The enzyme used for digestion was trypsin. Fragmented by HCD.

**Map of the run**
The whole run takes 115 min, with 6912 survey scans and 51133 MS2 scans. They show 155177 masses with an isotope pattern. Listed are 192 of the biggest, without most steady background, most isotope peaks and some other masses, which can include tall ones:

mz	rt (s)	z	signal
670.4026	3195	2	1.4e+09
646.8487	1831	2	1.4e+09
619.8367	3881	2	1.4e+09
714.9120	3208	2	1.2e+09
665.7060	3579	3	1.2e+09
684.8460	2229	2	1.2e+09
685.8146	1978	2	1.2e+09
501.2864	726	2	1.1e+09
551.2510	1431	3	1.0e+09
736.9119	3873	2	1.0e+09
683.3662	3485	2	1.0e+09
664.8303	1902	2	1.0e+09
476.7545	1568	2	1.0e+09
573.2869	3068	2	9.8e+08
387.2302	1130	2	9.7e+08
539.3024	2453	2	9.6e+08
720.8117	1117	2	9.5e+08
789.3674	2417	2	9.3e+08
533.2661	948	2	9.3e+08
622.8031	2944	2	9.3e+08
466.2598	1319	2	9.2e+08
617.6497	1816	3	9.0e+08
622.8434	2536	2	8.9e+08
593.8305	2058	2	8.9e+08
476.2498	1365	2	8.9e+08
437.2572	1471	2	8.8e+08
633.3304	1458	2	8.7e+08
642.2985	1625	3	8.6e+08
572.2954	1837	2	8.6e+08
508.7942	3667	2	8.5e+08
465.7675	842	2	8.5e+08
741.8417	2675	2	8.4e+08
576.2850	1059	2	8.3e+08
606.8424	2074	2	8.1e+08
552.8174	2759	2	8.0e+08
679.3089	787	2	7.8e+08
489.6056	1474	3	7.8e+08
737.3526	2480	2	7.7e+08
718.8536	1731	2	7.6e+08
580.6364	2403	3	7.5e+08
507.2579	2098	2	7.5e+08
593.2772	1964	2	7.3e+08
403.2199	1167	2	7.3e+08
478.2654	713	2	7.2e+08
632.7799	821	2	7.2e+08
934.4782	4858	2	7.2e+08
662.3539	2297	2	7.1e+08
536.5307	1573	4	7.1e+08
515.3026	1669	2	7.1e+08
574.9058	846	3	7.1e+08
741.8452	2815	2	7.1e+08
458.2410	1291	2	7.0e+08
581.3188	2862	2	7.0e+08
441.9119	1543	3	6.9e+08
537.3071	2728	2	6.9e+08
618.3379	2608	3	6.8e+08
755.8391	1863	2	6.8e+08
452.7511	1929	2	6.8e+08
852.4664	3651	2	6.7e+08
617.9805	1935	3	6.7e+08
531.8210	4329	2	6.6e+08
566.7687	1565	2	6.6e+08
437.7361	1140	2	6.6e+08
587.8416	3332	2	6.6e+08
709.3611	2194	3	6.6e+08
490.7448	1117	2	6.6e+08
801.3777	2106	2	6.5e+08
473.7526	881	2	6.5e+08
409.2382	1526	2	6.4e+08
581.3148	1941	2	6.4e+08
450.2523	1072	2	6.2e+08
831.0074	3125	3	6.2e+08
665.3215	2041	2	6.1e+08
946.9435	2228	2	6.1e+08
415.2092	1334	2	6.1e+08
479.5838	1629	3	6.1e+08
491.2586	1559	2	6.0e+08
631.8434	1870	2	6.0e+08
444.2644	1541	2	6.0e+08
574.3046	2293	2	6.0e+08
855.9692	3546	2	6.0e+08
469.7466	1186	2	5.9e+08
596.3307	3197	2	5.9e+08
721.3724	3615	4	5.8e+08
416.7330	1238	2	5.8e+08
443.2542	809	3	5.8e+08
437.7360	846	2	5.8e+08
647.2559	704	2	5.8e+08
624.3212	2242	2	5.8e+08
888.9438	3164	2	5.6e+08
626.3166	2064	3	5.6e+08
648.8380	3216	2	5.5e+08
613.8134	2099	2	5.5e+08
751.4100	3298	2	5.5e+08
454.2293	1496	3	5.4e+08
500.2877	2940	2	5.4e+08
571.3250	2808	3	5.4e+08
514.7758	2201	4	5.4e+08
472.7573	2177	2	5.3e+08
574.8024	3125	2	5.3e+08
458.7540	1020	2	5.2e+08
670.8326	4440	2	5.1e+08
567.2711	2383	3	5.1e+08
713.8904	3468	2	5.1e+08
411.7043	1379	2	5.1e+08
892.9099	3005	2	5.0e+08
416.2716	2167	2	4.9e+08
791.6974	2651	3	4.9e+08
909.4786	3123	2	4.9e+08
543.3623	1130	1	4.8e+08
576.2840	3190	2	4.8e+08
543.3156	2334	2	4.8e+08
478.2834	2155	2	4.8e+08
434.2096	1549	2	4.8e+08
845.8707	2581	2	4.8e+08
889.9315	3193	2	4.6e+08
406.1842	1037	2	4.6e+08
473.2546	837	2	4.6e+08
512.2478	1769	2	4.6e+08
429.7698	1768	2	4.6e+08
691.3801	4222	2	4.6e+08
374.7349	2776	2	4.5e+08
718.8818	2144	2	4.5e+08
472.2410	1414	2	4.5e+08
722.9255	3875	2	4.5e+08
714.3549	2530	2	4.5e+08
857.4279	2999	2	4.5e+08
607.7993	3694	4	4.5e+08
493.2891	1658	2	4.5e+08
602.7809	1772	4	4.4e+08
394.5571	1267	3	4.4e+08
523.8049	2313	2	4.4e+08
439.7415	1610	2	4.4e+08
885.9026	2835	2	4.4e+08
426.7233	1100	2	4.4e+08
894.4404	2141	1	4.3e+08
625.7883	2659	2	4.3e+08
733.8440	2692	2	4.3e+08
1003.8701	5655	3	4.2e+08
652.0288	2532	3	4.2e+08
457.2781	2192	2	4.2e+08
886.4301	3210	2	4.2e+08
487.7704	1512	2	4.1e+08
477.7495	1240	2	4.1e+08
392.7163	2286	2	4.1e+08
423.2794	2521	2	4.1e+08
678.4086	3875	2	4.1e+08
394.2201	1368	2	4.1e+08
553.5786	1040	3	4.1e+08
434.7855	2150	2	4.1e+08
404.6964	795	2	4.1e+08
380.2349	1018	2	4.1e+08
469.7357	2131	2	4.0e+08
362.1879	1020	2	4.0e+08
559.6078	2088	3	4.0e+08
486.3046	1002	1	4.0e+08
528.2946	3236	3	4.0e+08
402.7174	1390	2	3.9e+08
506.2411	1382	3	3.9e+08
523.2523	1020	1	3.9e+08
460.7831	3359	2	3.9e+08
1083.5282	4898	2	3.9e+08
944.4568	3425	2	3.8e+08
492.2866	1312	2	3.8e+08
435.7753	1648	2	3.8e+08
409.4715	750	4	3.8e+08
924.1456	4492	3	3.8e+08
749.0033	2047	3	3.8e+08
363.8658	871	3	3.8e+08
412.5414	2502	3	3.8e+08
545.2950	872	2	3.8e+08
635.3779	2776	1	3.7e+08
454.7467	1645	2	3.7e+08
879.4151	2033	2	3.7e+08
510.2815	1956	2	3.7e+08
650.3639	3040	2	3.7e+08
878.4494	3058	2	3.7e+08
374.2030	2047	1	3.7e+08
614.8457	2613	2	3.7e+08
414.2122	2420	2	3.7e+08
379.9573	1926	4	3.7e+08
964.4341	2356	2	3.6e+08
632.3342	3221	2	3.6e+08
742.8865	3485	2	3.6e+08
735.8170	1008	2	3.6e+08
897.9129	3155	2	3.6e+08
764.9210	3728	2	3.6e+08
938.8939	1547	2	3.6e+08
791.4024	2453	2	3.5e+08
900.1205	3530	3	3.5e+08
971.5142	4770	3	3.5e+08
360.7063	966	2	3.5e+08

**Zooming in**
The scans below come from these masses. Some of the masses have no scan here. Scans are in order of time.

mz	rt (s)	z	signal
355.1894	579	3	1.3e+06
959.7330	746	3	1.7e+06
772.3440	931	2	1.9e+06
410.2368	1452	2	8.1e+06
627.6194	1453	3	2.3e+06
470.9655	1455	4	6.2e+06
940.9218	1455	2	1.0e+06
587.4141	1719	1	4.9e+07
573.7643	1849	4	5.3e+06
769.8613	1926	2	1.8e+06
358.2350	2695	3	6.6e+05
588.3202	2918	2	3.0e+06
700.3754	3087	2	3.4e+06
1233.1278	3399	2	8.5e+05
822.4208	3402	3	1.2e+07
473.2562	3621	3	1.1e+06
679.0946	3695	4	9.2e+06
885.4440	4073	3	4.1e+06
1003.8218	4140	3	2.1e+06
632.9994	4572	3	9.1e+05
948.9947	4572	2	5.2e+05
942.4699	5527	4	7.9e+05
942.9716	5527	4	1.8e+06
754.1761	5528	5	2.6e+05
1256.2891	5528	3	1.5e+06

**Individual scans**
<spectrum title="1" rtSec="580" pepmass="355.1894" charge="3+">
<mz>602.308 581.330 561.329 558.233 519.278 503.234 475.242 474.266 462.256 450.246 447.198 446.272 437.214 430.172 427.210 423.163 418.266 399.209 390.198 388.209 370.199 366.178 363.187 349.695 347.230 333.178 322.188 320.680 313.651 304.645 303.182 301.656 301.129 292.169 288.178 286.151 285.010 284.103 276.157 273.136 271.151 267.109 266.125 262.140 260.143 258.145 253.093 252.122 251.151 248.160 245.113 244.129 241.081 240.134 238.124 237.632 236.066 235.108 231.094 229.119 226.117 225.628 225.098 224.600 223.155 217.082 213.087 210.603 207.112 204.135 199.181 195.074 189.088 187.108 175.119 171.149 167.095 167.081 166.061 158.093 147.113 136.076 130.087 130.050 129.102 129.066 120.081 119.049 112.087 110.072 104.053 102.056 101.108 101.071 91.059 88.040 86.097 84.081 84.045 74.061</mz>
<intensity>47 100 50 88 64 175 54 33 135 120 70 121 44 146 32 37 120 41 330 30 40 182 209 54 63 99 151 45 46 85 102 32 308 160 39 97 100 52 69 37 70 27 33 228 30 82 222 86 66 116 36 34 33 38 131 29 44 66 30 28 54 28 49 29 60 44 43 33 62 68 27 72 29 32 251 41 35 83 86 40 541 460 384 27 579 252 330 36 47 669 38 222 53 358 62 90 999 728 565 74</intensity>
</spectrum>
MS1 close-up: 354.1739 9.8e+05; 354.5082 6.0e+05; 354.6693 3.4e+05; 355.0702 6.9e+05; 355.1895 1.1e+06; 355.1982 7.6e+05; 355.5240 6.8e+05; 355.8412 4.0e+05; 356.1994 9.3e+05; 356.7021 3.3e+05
Candidates, best first:
* DHIHVVSEK - secure, 99%
Ion assignments: y1 147.113, y1^2 74.061, y2 276.157, y3 363.187, y4 462.256, y5 561.329, y6^2 349.695, b2 253.093, b3 366.178, b4 503.234, b4^2 252.122, b5 602.308, b5^2 301.656, y1-H2O 129.102, y1-NH3 130.087, y2-H2O 258.145, a1 88.040, a2 225.098, a4 475.242, int(HIH) 388.209, imm. E-H2O 84.045, imm. K-NH3 84.081, imm. L/I 86.097, imm. K 101.108, imm. E 102.056, imm. H 110.072
Probable second peptide in the scan: YHEQLGADK (3+, m/z 354.17): y2 262.140, b2 301.129, y3 333.178, y4 390.198, b3 430.172, b4 558.233

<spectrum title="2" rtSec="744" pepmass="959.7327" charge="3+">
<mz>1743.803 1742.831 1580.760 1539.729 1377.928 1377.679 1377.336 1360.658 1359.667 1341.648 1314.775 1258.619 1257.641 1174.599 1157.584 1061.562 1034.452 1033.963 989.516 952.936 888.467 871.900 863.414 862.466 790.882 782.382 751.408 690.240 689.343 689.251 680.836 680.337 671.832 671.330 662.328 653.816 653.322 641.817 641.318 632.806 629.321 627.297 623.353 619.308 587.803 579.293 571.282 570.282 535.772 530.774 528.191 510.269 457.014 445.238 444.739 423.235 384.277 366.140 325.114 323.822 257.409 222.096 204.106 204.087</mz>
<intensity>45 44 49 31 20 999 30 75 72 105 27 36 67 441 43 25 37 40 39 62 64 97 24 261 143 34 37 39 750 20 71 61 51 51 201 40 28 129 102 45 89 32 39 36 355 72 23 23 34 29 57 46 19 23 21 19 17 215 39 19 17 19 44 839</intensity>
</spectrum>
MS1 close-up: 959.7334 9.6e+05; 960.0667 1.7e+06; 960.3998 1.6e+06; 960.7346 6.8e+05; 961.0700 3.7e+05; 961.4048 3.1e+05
Candidates, best first:
* N(+1702.58)ATHQISTFR - probable, 90%
Ion assignments: y3 423.235, y4 510.269, y5 623.353, y6 751.408, y7 888.467, y7^2 444.739, y8 989.516, y9^2 530.774, HexNAc oxonium 204.087, HexHexNAc oxonium 366.140, Hex2HexNAc oxonium 528.191, Y0^2 587.803, Y1^2 689.343, Y2^2 790.882, Y3^2 871.900, Y4^2 952.936, Y5^2 1033.963, Y0 1174.599, Y1 1377.679, Y2 1580.760, y7^2 isotope 445.238

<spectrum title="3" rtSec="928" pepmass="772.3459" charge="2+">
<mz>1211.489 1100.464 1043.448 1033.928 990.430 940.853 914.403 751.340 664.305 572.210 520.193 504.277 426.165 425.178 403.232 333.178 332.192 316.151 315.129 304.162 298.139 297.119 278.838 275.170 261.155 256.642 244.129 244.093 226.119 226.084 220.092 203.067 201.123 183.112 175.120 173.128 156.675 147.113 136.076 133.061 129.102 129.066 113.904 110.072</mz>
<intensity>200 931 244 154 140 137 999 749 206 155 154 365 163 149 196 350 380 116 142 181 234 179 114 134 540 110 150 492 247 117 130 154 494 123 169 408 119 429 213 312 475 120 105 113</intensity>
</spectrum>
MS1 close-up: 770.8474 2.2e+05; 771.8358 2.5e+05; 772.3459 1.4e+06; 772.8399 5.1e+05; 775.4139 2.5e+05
Candidates, best first:
* LSDQGEYSC(+57.02)TAANK - probable, 90%
Ion assignments: y1 147.113, y2 261.155, y3 332.192, y4 403.232, y5 504.277, y6 664.305, y7 751.340, y8 914.403, y9 1043.448, y10 1100.464, b2 201.123, b3 316.151, y1-H2O 129.102, y2-NH3 244.129, y11-NH3 1211.489, b2-H2O 183.112, b3-H2O 298.139, a2 173.128, int(SD) 203.067, int(DQ) 244.093, int(QGE-H2O) 297.119, int(QGE) 315.129, imm. Y 136.076

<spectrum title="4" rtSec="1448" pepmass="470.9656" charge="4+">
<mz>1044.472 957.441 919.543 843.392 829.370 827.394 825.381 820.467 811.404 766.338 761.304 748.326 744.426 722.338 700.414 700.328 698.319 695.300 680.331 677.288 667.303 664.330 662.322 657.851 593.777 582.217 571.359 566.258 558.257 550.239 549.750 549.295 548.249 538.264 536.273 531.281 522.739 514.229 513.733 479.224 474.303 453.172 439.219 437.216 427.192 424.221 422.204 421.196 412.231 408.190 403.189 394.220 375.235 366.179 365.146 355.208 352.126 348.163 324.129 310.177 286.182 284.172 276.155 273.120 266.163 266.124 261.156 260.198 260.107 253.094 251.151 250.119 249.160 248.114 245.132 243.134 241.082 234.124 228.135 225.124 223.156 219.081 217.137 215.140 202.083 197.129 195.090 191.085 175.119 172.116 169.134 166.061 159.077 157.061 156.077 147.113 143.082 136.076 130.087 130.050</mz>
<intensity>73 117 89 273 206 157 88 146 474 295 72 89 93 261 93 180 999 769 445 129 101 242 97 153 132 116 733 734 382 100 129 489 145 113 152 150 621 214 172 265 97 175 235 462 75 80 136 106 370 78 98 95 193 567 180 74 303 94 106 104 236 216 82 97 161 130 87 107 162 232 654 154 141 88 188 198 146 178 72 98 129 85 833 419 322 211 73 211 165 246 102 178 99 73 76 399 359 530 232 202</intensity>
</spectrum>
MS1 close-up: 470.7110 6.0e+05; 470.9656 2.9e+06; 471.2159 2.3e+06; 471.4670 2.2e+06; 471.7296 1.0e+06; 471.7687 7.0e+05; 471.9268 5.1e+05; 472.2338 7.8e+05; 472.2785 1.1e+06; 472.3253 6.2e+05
Candidates, best first:
* LHDAEEAASNYMHGAHK - secure, 99%
Ion assignments: y1 147.113, y2 284.172, y3 355.208, y4 412.231, y5 549.295, y6 680.331, y7 843.392, y7^2 422.204, y8 957.441, y8^2 479.224, y9 1044.472, y9^2 522.739, y10^2 558.257, y11^2 593.777, b2 251.151, b3 366.179, b4 437.216, b5 566.258, b6 695.300, b7 766.338, y1-NH3 130.087, y2-H2O 266.163, y4-H2O 394.220, y9-H2O^2 513.733, y9-NH3^2 514.229, y10-NH3^2 549.750, b3-H2O 348.163, b5-H2O 548.249, b6-H2O 677.288, b7-H2O 748.326, a2 223.156, a5 538.264, a6 667.303, int(AA) 143.082, int(AS) 159.077, int(HG) 195.090, int(SN) 202.083, int(HD) 253.094, int(HGA) 266.124, int(ASN) 273.120, int(HDA) 324.129, int(SNY) 365.146, int(HDAE) 453.172, imm. Y 136.076

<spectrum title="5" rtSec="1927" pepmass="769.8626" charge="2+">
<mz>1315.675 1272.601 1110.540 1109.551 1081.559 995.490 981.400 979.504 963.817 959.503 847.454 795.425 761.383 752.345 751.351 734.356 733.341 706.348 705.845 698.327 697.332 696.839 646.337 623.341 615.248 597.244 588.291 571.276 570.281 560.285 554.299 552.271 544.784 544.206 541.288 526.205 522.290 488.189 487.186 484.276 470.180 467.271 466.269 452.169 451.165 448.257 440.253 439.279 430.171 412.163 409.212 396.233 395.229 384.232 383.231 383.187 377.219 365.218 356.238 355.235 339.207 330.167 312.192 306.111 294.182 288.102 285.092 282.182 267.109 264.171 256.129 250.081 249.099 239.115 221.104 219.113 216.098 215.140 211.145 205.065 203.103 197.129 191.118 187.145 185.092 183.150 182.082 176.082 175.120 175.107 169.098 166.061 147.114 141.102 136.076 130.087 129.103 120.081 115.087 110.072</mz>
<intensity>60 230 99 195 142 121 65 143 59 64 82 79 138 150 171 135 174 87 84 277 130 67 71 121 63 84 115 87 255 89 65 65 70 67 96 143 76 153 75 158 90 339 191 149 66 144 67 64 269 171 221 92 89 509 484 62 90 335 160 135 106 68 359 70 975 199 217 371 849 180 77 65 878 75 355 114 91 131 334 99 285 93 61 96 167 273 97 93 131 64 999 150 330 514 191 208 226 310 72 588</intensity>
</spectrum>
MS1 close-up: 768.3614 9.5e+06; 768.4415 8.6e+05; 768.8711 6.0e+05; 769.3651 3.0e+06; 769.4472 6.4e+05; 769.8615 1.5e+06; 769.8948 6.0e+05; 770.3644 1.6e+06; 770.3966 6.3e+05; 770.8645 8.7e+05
Candidates, best first:
* EHYNAETATIDFK - secure, 99%
Ion assignments: y1 147.114, y2 294.182, y3 409.212, y4 522.290, y5 623.341, y7 795.425, y9 995.490, y10 1109.551, y11 1272.601, b2 267.109, b3 430.171, b4 544.206, b5 615.248, y1-H2O 129.103, y1-NH3 130.087, b2-H2O 249.099, b3-H2O 412.163, b4-H2O 526.205, b5-H2O 597.244, a2 239.115, int(TID) 330.167, imm. H 110.072, imm. F 120.081, imm. Y 136.076

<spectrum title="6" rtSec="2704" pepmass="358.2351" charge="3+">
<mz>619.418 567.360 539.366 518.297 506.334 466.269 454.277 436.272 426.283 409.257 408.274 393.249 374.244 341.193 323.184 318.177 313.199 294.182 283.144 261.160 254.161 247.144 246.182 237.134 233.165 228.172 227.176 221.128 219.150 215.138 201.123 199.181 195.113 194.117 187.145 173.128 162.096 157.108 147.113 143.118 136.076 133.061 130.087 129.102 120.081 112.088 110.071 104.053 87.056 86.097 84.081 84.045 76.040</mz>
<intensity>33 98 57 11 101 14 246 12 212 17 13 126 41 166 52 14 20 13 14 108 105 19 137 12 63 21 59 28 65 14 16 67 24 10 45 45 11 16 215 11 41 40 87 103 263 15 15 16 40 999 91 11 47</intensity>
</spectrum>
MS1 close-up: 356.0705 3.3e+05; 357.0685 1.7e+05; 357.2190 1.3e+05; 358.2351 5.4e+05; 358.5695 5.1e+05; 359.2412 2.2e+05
Candidates, best first:
* RPSILIFVK - secure, 99%
Ion assignments: y1 147.113, y2 246.182, y3 393.249, y4 506.334, y5 619.418, b2 254.161, b3 341.193, b4 454.277, b5 567.360, y1-H2O 129.102, y1-NH3 130.087, y2-H2O 228.172, b2-NH3 237.134, b3-H2O 323.184, b3-H2O^2 162.096, b4-H2O 436.272, a3 313.199, a4 426.283, a5 539.366, int(SI-CO) 173.128, int(IL-CO) 199.181, int(SI) 201.123, int(FV-CO) 219.150, int(IL) 227.176, int(IF-CO) 233.165, int(FV) 247.144, int(IF) 261.160, int(LIF) 374.244, imm. K-NH3 84.081, imm. L/I 86.097, imm. R-NH3 112.088, imm. F 120.081

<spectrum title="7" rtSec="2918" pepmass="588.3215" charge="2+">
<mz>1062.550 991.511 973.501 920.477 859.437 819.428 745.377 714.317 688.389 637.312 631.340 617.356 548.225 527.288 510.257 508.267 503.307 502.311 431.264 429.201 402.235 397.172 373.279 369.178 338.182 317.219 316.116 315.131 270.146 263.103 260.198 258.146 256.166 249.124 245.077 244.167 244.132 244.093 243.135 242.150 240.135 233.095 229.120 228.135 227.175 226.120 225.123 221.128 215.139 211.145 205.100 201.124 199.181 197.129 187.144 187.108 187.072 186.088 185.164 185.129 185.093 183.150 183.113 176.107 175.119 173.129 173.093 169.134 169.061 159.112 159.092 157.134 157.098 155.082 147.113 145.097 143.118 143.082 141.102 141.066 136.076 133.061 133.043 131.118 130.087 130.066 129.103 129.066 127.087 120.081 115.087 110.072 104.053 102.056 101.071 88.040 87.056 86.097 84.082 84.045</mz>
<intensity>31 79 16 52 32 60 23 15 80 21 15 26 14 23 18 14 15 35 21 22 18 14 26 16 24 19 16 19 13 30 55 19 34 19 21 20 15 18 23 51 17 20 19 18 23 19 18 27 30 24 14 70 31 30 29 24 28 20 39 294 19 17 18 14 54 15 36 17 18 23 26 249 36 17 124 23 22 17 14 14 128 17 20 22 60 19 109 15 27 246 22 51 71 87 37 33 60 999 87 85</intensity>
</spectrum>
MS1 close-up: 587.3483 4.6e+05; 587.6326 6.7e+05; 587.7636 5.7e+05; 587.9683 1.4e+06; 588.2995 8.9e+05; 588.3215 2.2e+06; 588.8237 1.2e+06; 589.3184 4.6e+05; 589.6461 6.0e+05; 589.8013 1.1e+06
Candidates, best first:
* LAATMADELLK - secure, 99%
Ion assignments: y1 147.113, y2 260.198, y3 373.279, y5 617.356, y6 688.389, y7 819.428, y8 920.477, y9 991.511, y10 1062.550, b2 185.129, b3 256.166, y1-H2O 129.103, y1-NH3 130.087, y9-H2O 973.501, a2 157.134, int(AA-CO) 115.087, int(AA) 143.082, int(AT-CO) 145.097, int(AT-H2O) 155.082, int(AT) 173.093, int(AD) 187.072, int(LL-CO) 199.181, int(TM-CO) 205.100, int(EL-CO) 215.139, int(EL-H2O) 225.123, int(AAT-H2O) 226.120, int(LL) 227.175, int(TM) 233.095, int(EL) 243.135, int(AAT) 244.132, int(DE) 245.077, int(ADE) 316.116, int(ADEL) 429.201, imm. E-H2O 84.045, imm. K-NH3 84.082, imm. L/I 86.097, imm. D 88.040, imm. E 102.056, imm. M 104.053

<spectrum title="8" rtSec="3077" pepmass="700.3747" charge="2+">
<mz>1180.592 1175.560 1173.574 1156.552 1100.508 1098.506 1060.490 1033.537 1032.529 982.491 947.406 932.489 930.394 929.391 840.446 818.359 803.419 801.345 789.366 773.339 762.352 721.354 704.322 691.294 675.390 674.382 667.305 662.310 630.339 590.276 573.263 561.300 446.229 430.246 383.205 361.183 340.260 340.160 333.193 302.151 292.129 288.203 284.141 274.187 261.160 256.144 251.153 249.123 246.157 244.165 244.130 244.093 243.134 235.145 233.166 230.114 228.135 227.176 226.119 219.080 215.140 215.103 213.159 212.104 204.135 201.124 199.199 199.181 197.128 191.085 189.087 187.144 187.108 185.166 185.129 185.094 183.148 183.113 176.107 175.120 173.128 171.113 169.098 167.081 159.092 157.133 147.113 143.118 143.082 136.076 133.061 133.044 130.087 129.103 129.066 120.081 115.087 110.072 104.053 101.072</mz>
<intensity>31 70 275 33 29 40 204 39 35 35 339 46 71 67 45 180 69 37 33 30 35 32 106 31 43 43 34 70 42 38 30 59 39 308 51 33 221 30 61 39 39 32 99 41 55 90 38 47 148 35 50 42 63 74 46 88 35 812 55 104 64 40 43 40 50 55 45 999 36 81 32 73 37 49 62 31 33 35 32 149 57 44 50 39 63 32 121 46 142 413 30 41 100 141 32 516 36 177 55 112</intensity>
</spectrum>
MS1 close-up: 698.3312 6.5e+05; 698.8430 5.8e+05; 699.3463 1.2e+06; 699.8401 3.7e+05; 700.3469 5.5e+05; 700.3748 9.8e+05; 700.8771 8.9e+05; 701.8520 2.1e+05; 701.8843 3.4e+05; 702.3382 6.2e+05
Candidates, best first:
* IILIENGGC(+57.02)PWK - secure, 99%
Ion assignments: y1 147.113, y2 333.193, y3 430.246, y4 590.276, y6 704.322, y7 818.359, y8 947.406, y9 1060.490, y10 1173.574, b2 227.176, b3 340.260, y1-H2O 129.103, y1-NH3 130.087, y8-H2O 929.391, y10-NH3 1156.552, a2 199.181, int(IE-CO) 215.140, int(IE) 243.134, int(EN) 244.093, int(PW-CO) 256.144, int(PW) 284.141, imm. C(cam) 133.044, imm. W 159.092, y8-H2O isotope 930.394
Probable second peptide in the scan: SMFTQEISLDAR (2+, m/z 699.35): y1 175.120, b2 219.080, y2 246.157, y3 361.183, y5 561.300, y6 674.382, y9 1032.529

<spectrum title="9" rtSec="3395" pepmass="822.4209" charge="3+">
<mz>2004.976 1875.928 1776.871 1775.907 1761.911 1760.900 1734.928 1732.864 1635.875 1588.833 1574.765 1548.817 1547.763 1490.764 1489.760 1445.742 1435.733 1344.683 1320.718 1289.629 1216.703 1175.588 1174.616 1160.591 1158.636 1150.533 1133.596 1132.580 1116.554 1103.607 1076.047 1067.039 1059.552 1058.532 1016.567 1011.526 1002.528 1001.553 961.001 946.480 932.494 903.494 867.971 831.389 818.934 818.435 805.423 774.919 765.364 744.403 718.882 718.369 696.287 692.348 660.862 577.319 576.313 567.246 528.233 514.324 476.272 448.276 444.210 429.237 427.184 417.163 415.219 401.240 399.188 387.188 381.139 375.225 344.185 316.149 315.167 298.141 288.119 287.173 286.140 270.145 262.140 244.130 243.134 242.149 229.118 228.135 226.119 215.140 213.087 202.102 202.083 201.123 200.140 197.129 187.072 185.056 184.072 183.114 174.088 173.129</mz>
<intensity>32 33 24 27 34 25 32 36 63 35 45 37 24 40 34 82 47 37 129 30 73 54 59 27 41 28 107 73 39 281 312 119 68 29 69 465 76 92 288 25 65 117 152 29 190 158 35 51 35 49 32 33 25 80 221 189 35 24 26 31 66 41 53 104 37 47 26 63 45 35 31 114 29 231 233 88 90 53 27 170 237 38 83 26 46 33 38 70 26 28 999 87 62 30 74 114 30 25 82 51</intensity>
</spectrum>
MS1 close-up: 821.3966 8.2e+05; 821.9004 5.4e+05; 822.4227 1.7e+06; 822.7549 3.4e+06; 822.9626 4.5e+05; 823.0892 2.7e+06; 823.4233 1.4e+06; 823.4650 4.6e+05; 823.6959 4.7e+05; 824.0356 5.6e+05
Candidates, best first:
* SNIETGEVSLDYRPVIDTTLDK - secure, 99%
Ion assignments: y2 262.140, y3 375.225, y4 476.272, y5 577.319, y6 692.348, y9 1001.553, y11 1320.718, y11^2 660.862, y12 1435.733, y12^2 718.369, y13 1548.817, y13^2 774.919, y14 1635.875, y14^2 818.435, y15 1734.928, y15^2 867.971, y16^2 932.494, y17^2 961.001, y18^2 1011.526, y19^2 1076.047, y20^2 1132.580, b2 202.083, b3 315.167, b4 444.210, y2-H2O 244.130, y18-H2O^2 1002.528, y19-H2O^2 1067.039, b2-H2O 184.072, b2-NH3 185.056, b3-NH3 298.141, b4-NH3 427.184, b5-NH3 528.233, a2 174.088, a3 287.173, int(GE) 187.072, int(PV) 197.129, int(NI-CO) 200.140, int(TL) 215.140, int(NI) 228.135, int(EV) 229.118, int(IE) 243.134, int(GEV) 286.140, int(ETG) 288.119, int(IET) 344.185, int(TGEV) 387.188, int(VSLD) 415.219, int(ETGE) 417.163, y14^2 isotope 818.934
Probable second peptide in the scan: ISDLISINNNLTSIK (2+, m/z 822.96): b2 201.123, b3 316.149, b4 429.237, y4 448.276, y8 903.494, y10 1103.607

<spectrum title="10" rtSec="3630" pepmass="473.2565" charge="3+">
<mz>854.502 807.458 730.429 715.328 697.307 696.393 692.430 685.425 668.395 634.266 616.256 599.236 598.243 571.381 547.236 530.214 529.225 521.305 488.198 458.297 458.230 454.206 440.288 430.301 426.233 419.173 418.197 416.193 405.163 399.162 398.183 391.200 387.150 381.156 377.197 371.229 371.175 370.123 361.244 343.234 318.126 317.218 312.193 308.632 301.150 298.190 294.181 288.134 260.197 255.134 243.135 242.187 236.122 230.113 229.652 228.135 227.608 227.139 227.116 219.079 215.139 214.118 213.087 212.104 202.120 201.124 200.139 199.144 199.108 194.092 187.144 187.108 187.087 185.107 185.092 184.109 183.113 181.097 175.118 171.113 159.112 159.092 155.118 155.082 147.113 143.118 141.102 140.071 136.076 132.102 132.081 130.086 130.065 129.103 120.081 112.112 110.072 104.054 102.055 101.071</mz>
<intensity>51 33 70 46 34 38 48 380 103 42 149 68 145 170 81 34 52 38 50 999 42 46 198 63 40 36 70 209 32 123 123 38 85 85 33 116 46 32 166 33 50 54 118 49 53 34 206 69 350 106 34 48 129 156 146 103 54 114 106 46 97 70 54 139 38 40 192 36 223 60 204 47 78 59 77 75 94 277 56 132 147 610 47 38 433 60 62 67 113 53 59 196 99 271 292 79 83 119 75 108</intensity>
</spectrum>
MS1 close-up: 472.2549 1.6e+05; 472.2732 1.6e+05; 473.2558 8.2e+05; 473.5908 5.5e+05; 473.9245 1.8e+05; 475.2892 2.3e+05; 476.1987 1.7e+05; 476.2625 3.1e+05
Candidates, best first:
* QTWMSVNLPTIK - secure, 99%
Ion assignments: y1 147.113, y2 260.197, y3 361.244, y4 458.297, y4^2 229.652, y5 571.381, y6 685.425, b2 230.113, b3 416.193, b4 547.236, b5 634.266, y1-H2O 129.103, y1-NH3 130.086, y2-H2O 242.187, y3-H2O 343.234, y4-H2O 440.288, y6-NH3 668.395, y8-NH3 854.502, b2-H2O 212.104, b2-NH3 213.087, b3-H2O 398.183, b3-NH3 399.162, b4-H2O 529.225, b5-H2O 616.256, b6-H2O 715.328, a1 101.071, a2 202.120, int(SV-CO) 159.112, int(PT-CO) 171.113, int(PT-H2O) 181.097, int(SV) 187.108, int(TI-CO) 187.144, int(PT) 199.108, int(NL-CO) 200.139, int(VN) 214.118, int(TI) 215.139, int(MS) 219.079, int(NL) 228.135, int(TW) 288.134, int(LPT-H2O) 294.181, int(SVN) 301.150, int(LPT) 312.193, int(WM) 318.126, int(WMS-H2O) 387.150, int(WMS) 405.163, int(TWM) 419.173, int(NLPT) 426.233, imm. M 104.054, imm. W 159.092

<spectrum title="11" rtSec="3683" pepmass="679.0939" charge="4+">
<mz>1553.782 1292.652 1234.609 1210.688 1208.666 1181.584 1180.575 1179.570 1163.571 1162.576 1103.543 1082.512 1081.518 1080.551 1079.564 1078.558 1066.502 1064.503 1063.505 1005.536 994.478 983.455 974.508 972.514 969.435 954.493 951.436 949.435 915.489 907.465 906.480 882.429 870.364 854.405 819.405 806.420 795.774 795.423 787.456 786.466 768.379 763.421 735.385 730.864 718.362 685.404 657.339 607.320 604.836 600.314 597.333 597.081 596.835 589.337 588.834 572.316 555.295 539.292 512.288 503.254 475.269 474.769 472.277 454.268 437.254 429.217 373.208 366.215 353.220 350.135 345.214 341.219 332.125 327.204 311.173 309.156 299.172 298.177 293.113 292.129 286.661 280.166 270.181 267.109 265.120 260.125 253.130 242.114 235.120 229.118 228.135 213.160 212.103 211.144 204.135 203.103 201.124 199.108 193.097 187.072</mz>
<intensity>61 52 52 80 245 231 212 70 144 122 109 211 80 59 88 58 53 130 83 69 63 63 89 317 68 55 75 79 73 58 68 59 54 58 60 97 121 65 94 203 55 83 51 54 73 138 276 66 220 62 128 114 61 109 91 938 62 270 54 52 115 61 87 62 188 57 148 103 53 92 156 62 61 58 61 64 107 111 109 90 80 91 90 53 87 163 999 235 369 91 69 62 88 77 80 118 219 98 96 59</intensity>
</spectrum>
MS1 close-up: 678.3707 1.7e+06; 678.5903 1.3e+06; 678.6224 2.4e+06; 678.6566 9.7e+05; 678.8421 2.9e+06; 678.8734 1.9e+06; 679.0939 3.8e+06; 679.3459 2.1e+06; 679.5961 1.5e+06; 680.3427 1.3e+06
Candidates, best first:
* GLQVVEHAC(+57.02)SVPSLMMGETLPNVSR selected as M+2 - secure, 99%
Ion assignments: y4 475.269, y5 572.316, y5^2 286.661, y6 685.404, y8 915.489, y9 972.514, y10 1103.543, y11 1234.609, b3 299.172, b7 763.421, b9 994.478, b10 1081.518, b11 1180.575, y5-NH3 555.295, y9-H2O 954.493, b7-H2O^2 373.208, b10-H2O 1063.505, b10-NH3 1064.503, b11-H2O 1162.576, b11-NH3 1163.571, b14-NH3^2 730.864, int(PSL-H2O) 280.166, int(PSL) 298.177, int(PNV) 311.173, int(QVV) 327.204, int(LQV) 341.219, int(PSLM) 429.217, b10 isotope 1082.512, b11 isotope 1181.584

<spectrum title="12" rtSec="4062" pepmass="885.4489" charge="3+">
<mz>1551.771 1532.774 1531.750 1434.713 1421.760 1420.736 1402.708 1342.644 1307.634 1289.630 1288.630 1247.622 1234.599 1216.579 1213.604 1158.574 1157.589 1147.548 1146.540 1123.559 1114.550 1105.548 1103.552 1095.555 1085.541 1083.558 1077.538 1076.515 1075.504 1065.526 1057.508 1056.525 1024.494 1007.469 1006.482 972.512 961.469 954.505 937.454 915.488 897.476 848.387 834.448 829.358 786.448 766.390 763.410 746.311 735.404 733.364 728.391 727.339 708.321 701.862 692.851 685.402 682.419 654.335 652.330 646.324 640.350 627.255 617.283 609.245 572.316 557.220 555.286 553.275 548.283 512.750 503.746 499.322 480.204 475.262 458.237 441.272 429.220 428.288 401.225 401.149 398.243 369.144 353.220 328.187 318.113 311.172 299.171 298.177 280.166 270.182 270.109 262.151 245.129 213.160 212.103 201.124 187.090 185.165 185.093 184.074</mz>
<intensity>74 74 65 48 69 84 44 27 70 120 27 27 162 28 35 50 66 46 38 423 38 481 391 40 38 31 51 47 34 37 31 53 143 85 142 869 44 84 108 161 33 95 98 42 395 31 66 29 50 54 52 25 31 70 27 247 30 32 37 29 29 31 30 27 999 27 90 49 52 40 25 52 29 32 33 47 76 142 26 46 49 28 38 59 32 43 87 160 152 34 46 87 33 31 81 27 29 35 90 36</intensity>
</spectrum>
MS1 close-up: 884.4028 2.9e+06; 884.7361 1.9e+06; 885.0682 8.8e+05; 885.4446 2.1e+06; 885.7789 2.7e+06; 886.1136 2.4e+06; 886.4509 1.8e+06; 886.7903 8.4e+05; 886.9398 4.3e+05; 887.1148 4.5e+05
Candidates, best first:
* GLQVVEHACSVPSLMMGETLPNVSR - probable, 90%
Ion assignments: y2 262.151, y4 475.262, y5 572.316, y6 685.402, y7 786.448, y8 915.488, y9 972.512, y10 1103.552, y11 1234.599, y13 1434.713, y14 1531.750, y14^2 766.390, b3 299.171, b4 398.243, b7 763.410, b8 834.448, b9 937.454, b10 1024.494, b10^2 512.750, b11 1123.559, b13 1307.634, b13^2 654.335, b14 1420.736, b15 1551.771, b22^2 1147.548, y2-NH3 245.129, y4-NH3 458.237, y5-NH3 555.286, y8-H2O 897.476, y9-H2O 954.505, y10-H2O 1085.541, y11-H2O 1216.579, b10-H2O 1006.482, b10-NH3 1007.469, b10-H2O^2 503.746, b11-H2O 1105.548, b11-H2O^2 553.275, b13-H2O 1289.630, b14-H2O 1402.708, b14-H2O^2 701.862, int(PS) 185.093, int(SL) 201.124, int(PN) 212.103, int(PSL-H2O) 280.166, int(PSL) 298.177, int(PNV) 311.172, int(MGE) 318.113, int(VVE) 328.187, int(PSLM) 429.220, int(PSLMMG) 617.283

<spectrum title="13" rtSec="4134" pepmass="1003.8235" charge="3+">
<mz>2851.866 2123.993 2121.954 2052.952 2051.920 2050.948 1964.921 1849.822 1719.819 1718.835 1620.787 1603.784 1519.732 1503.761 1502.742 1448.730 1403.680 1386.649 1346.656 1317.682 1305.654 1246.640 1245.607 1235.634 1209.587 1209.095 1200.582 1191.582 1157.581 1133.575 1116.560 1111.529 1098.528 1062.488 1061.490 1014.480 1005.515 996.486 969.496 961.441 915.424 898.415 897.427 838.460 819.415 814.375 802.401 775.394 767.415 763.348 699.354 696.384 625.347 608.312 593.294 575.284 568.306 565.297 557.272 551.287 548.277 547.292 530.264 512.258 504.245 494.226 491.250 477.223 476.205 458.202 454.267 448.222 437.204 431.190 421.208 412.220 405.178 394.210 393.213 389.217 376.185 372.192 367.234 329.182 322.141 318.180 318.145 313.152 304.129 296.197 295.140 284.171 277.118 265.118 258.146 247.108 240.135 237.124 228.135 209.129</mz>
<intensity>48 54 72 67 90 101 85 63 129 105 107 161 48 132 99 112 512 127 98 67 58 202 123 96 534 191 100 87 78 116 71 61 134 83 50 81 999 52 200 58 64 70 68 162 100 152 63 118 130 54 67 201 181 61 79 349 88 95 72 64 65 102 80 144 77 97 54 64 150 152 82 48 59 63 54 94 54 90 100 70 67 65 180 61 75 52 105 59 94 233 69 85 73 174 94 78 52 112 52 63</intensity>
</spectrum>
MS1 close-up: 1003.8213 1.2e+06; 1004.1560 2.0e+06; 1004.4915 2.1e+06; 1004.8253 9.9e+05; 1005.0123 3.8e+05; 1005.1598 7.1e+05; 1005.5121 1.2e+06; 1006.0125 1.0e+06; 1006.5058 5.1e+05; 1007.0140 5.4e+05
Candidates, best first:
* ATYTGVPVVASNMDTVGTFEMAAALNNHK - secure, 99%
Ion assignments: y2 284.171, y4 512.258, y5 625.347, y6 696.384, y7 767.415, y8 838.460, y9 969.496, y10 1098.528, y11 1245.607, y12 1346.656, y13 1403.680, y14 1502.742, y15 1603.784, y15^2 802.401, y16 1718.835, y19 2050.948, y20 2121.954, y20^2 1061.490, y23^2 1209.095, b4 437.204, b5 494.226, b6 593.294, y5-NH3 608.312, y13-NH3 1386.649, y23-NH3^2 1200.582, b3-H2O 318.145, b5-H2O 476.205, b6-H2O 575.284, a6 565.297, int(TGV-H2O) 240.135, int(TGV) 258.146, int(VPV) 296.197, int(YTG-H2O) 304.129, int(YTG) 322.141, int(PVVA) 367.234, int(YTGV) 421.208, int(PVVAS) 454.267, int(PVVASN) 568.306, y23^2 isotope 1209.587

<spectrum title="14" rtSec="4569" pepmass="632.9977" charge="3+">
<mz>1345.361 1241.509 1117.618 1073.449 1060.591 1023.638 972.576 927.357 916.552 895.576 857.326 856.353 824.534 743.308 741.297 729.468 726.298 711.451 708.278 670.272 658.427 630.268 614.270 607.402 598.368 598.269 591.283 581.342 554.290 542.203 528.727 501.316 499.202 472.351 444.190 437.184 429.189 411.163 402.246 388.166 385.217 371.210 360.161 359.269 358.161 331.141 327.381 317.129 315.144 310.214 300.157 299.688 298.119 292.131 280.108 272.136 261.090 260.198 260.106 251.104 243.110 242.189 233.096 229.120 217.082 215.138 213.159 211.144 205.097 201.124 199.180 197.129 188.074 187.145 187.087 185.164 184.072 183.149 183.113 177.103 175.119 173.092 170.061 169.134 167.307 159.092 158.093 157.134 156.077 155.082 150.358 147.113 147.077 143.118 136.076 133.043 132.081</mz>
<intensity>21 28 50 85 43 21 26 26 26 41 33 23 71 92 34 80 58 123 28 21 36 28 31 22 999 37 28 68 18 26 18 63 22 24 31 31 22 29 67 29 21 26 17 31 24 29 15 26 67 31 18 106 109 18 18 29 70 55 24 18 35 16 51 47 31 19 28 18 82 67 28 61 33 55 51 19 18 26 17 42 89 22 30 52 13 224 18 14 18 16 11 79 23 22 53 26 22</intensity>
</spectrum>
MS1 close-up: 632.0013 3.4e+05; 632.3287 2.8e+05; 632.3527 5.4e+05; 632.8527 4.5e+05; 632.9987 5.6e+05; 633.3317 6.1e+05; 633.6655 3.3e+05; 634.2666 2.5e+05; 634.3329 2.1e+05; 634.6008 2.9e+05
Candidates, best first:
* (+42.01)-SWQNQGMQALIPVINR - secure, 99%
Ion assignments: y1 175.119, y3 402.246, y4 501.316, y5 598.368, y5^2 299.688, y6 711.451, y7 824.534, y8 895.576, y9 1023.638, b3 444.190, b6 743.308, b9 1073.449, y1-NH3 158.093, y2-NH3 272.136, y3-NH3 385.217, y5-NH3 581.342, b2-H2O 298.119, b7-NH3 857.326, int(PV-CO) 169.134, int(IP-CO) 183.149, int(VI-CO) 185.164, int(PV) 197.129, int(IP) 211.144, int(VI) 213.159, int(QN) 243.110, int(MQ) 260.106, int(IPV) 310.214, int(WQ) 315.144, int(QGM) 317.129, int(MQA) 331.141, int(GMQA) 388.166, int(WQN) 429.189, imm. W 159.092

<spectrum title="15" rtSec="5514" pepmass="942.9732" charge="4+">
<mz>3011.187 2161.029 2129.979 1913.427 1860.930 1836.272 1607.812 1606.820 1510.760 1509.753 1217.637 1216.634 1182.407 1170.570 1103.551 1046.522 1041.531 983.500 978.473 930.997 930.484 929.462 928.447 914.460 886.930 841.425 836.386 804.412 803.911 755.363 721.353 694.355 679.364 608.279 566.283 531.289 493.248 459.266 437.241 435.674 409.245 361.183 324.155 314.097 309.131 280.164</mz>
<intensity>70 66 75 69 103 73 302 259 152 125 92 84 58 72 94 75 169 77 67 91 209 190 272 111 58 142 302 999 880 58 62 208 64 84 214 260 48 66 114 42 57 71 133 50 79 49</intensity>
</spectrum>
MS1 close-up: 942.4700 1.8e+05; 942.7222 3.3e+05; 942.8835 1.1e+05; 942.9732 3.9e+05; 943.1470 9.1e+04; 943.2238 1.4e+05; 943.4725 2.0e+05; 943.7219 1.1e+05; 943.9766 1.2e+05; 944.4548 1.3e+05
Candidates, best first:
* GHNIADLDPLGINSADLDDTIPPELELSFYGLGER selected as M+2 - secure, 98%
Ion assignments: y3 361.183, y5 531.289, y6 694.355, y7 841.425, y8 928.447, y9 1041.531, y10 1170.570, y13 1509.753, y14 1606.820, y14^2 803.911, b3 309.131, b5 493.248, b6 608.279, b7 721.353, b8 836.386, b10 1046.522, b11 1103.551, b12 1216.634, b21 2161.029, int(PPE) 324.155, int(TIPP) 409.245, int(IPPE) 437.241, int(PPELE) 566.283, int(PPELEL) 679.364, y14^2 isotope 804.412, b12 isotope 1217.637, y13 isotope 1510.760, y14 isotope 1607.812

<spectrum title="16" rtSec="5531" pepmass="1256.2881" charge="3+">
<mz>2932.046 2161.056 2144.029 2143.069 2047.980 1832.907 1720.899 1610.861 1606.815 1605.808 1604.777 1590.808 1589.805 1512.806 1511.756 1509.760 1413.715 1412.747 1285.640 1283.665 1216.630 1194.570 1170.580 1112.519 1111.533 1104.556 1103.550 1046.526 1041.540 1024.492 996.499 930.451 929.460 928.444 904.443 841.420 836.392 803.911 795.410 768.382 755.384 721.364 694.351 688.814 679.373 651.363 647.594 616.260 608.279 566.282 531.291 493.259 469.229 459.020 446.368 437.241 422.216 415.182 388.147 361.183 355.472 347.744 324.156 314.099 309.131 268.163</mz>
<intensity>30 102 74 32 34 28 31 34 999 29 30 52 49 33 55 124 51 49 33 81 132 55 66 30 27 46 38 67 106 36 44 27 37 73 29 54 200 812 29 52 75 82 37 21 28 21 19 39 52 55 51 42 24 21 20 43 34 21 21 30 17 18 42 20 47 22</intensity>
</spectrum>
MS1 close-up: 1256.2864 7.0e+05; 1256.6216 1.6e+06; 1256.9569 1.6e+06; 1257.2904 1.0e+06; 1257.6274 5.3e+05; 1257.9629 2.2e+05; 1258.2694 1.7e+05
Candidates, best first:
* GHNIADLDPLGINSADLDDTIPPELELSFYGLGER - secure, 99%
Ion assignments: y3 361.183, y5 531.291, y6 694.351, y7 841.420, y8 928.444, y9 1041.540, y10 1170.580, y11 1283.665, y13 1509.760, y13^2 755.384, y14 1606.815, y14^2 803.911, b3 309.131, b4 422.216, b6 608.279, b7 721.364, b8 836.392, b10 1046.526, b11 1103.550, b12 1216.630, b20 2047.980, b20^2 1024.492, b21 2161.056, b21-NH3 2144.029, int(PPE) 324.156, int(NSAD) 388.147, int(ADLD) 415.182, int(IPPE) 437.241, int(PELE) 469.229, int(PPELE) 566.282, b11 isotope 1104.556

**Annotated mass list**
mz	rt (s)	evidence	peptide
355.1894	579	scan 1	DHIHVVSEK
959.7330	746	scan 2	N(+1702.58)ATHQISTFR
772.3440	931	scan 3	LSDQGEYSC(+57.02)TAANK
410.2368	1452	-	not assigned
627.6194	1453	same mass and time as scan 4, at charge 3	LHDAEEAASNYMHGAHK
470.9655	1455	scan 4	LHDAEEAASNYMHGAHK
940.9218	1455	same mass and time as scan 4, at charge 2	LHDAEEAASNYMHGAHK
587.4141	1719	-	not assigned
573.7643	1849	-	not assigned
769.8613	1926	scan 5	EHYNAETATIDFK
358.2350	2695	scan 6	RPSILIFVK
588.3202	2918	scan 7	LAATMADELLK
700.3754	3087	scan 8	IILIENGGC(+57.02)PWK
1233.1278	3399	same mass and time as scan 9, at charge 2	SNIETGEVSLDYRPVIDTTLDK
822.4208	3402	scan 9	SNIETGEVSLDYRPVIDTTLDK
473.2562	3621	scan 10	QTWMSVNLPTIK
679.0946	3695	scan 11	GLQVVEHAC(+57.02)SVPSLMMGETLPNVSR selected as M+2
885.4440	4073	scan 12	GLQVVEHACSVPSLMMGETLPNVSR
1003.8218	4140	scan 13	ATYTGVPVVASNMDTVGTFEMAAALNNHK
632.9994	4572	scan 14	(+42.01)-SWQNQGMQALIPVINR
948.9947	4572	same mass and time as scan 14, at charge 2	(+42.01)-SWQNQGMQALIPVINR
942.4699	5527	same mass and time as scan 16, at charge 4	GHNIADLDPLGINSADLDDTIPPELELSFYGLGER
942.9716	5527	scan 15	GHNIADLDPLGINSADLDDTIPPELELSFYGLGER selected as M+2
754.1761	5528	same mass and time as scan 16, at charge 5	GHNIADLDPLGINSADLDDTIPPELELSFYGLGER
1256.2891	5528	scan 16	GHNIADLDPLGINSADLDDTIPPELELSFYGLGER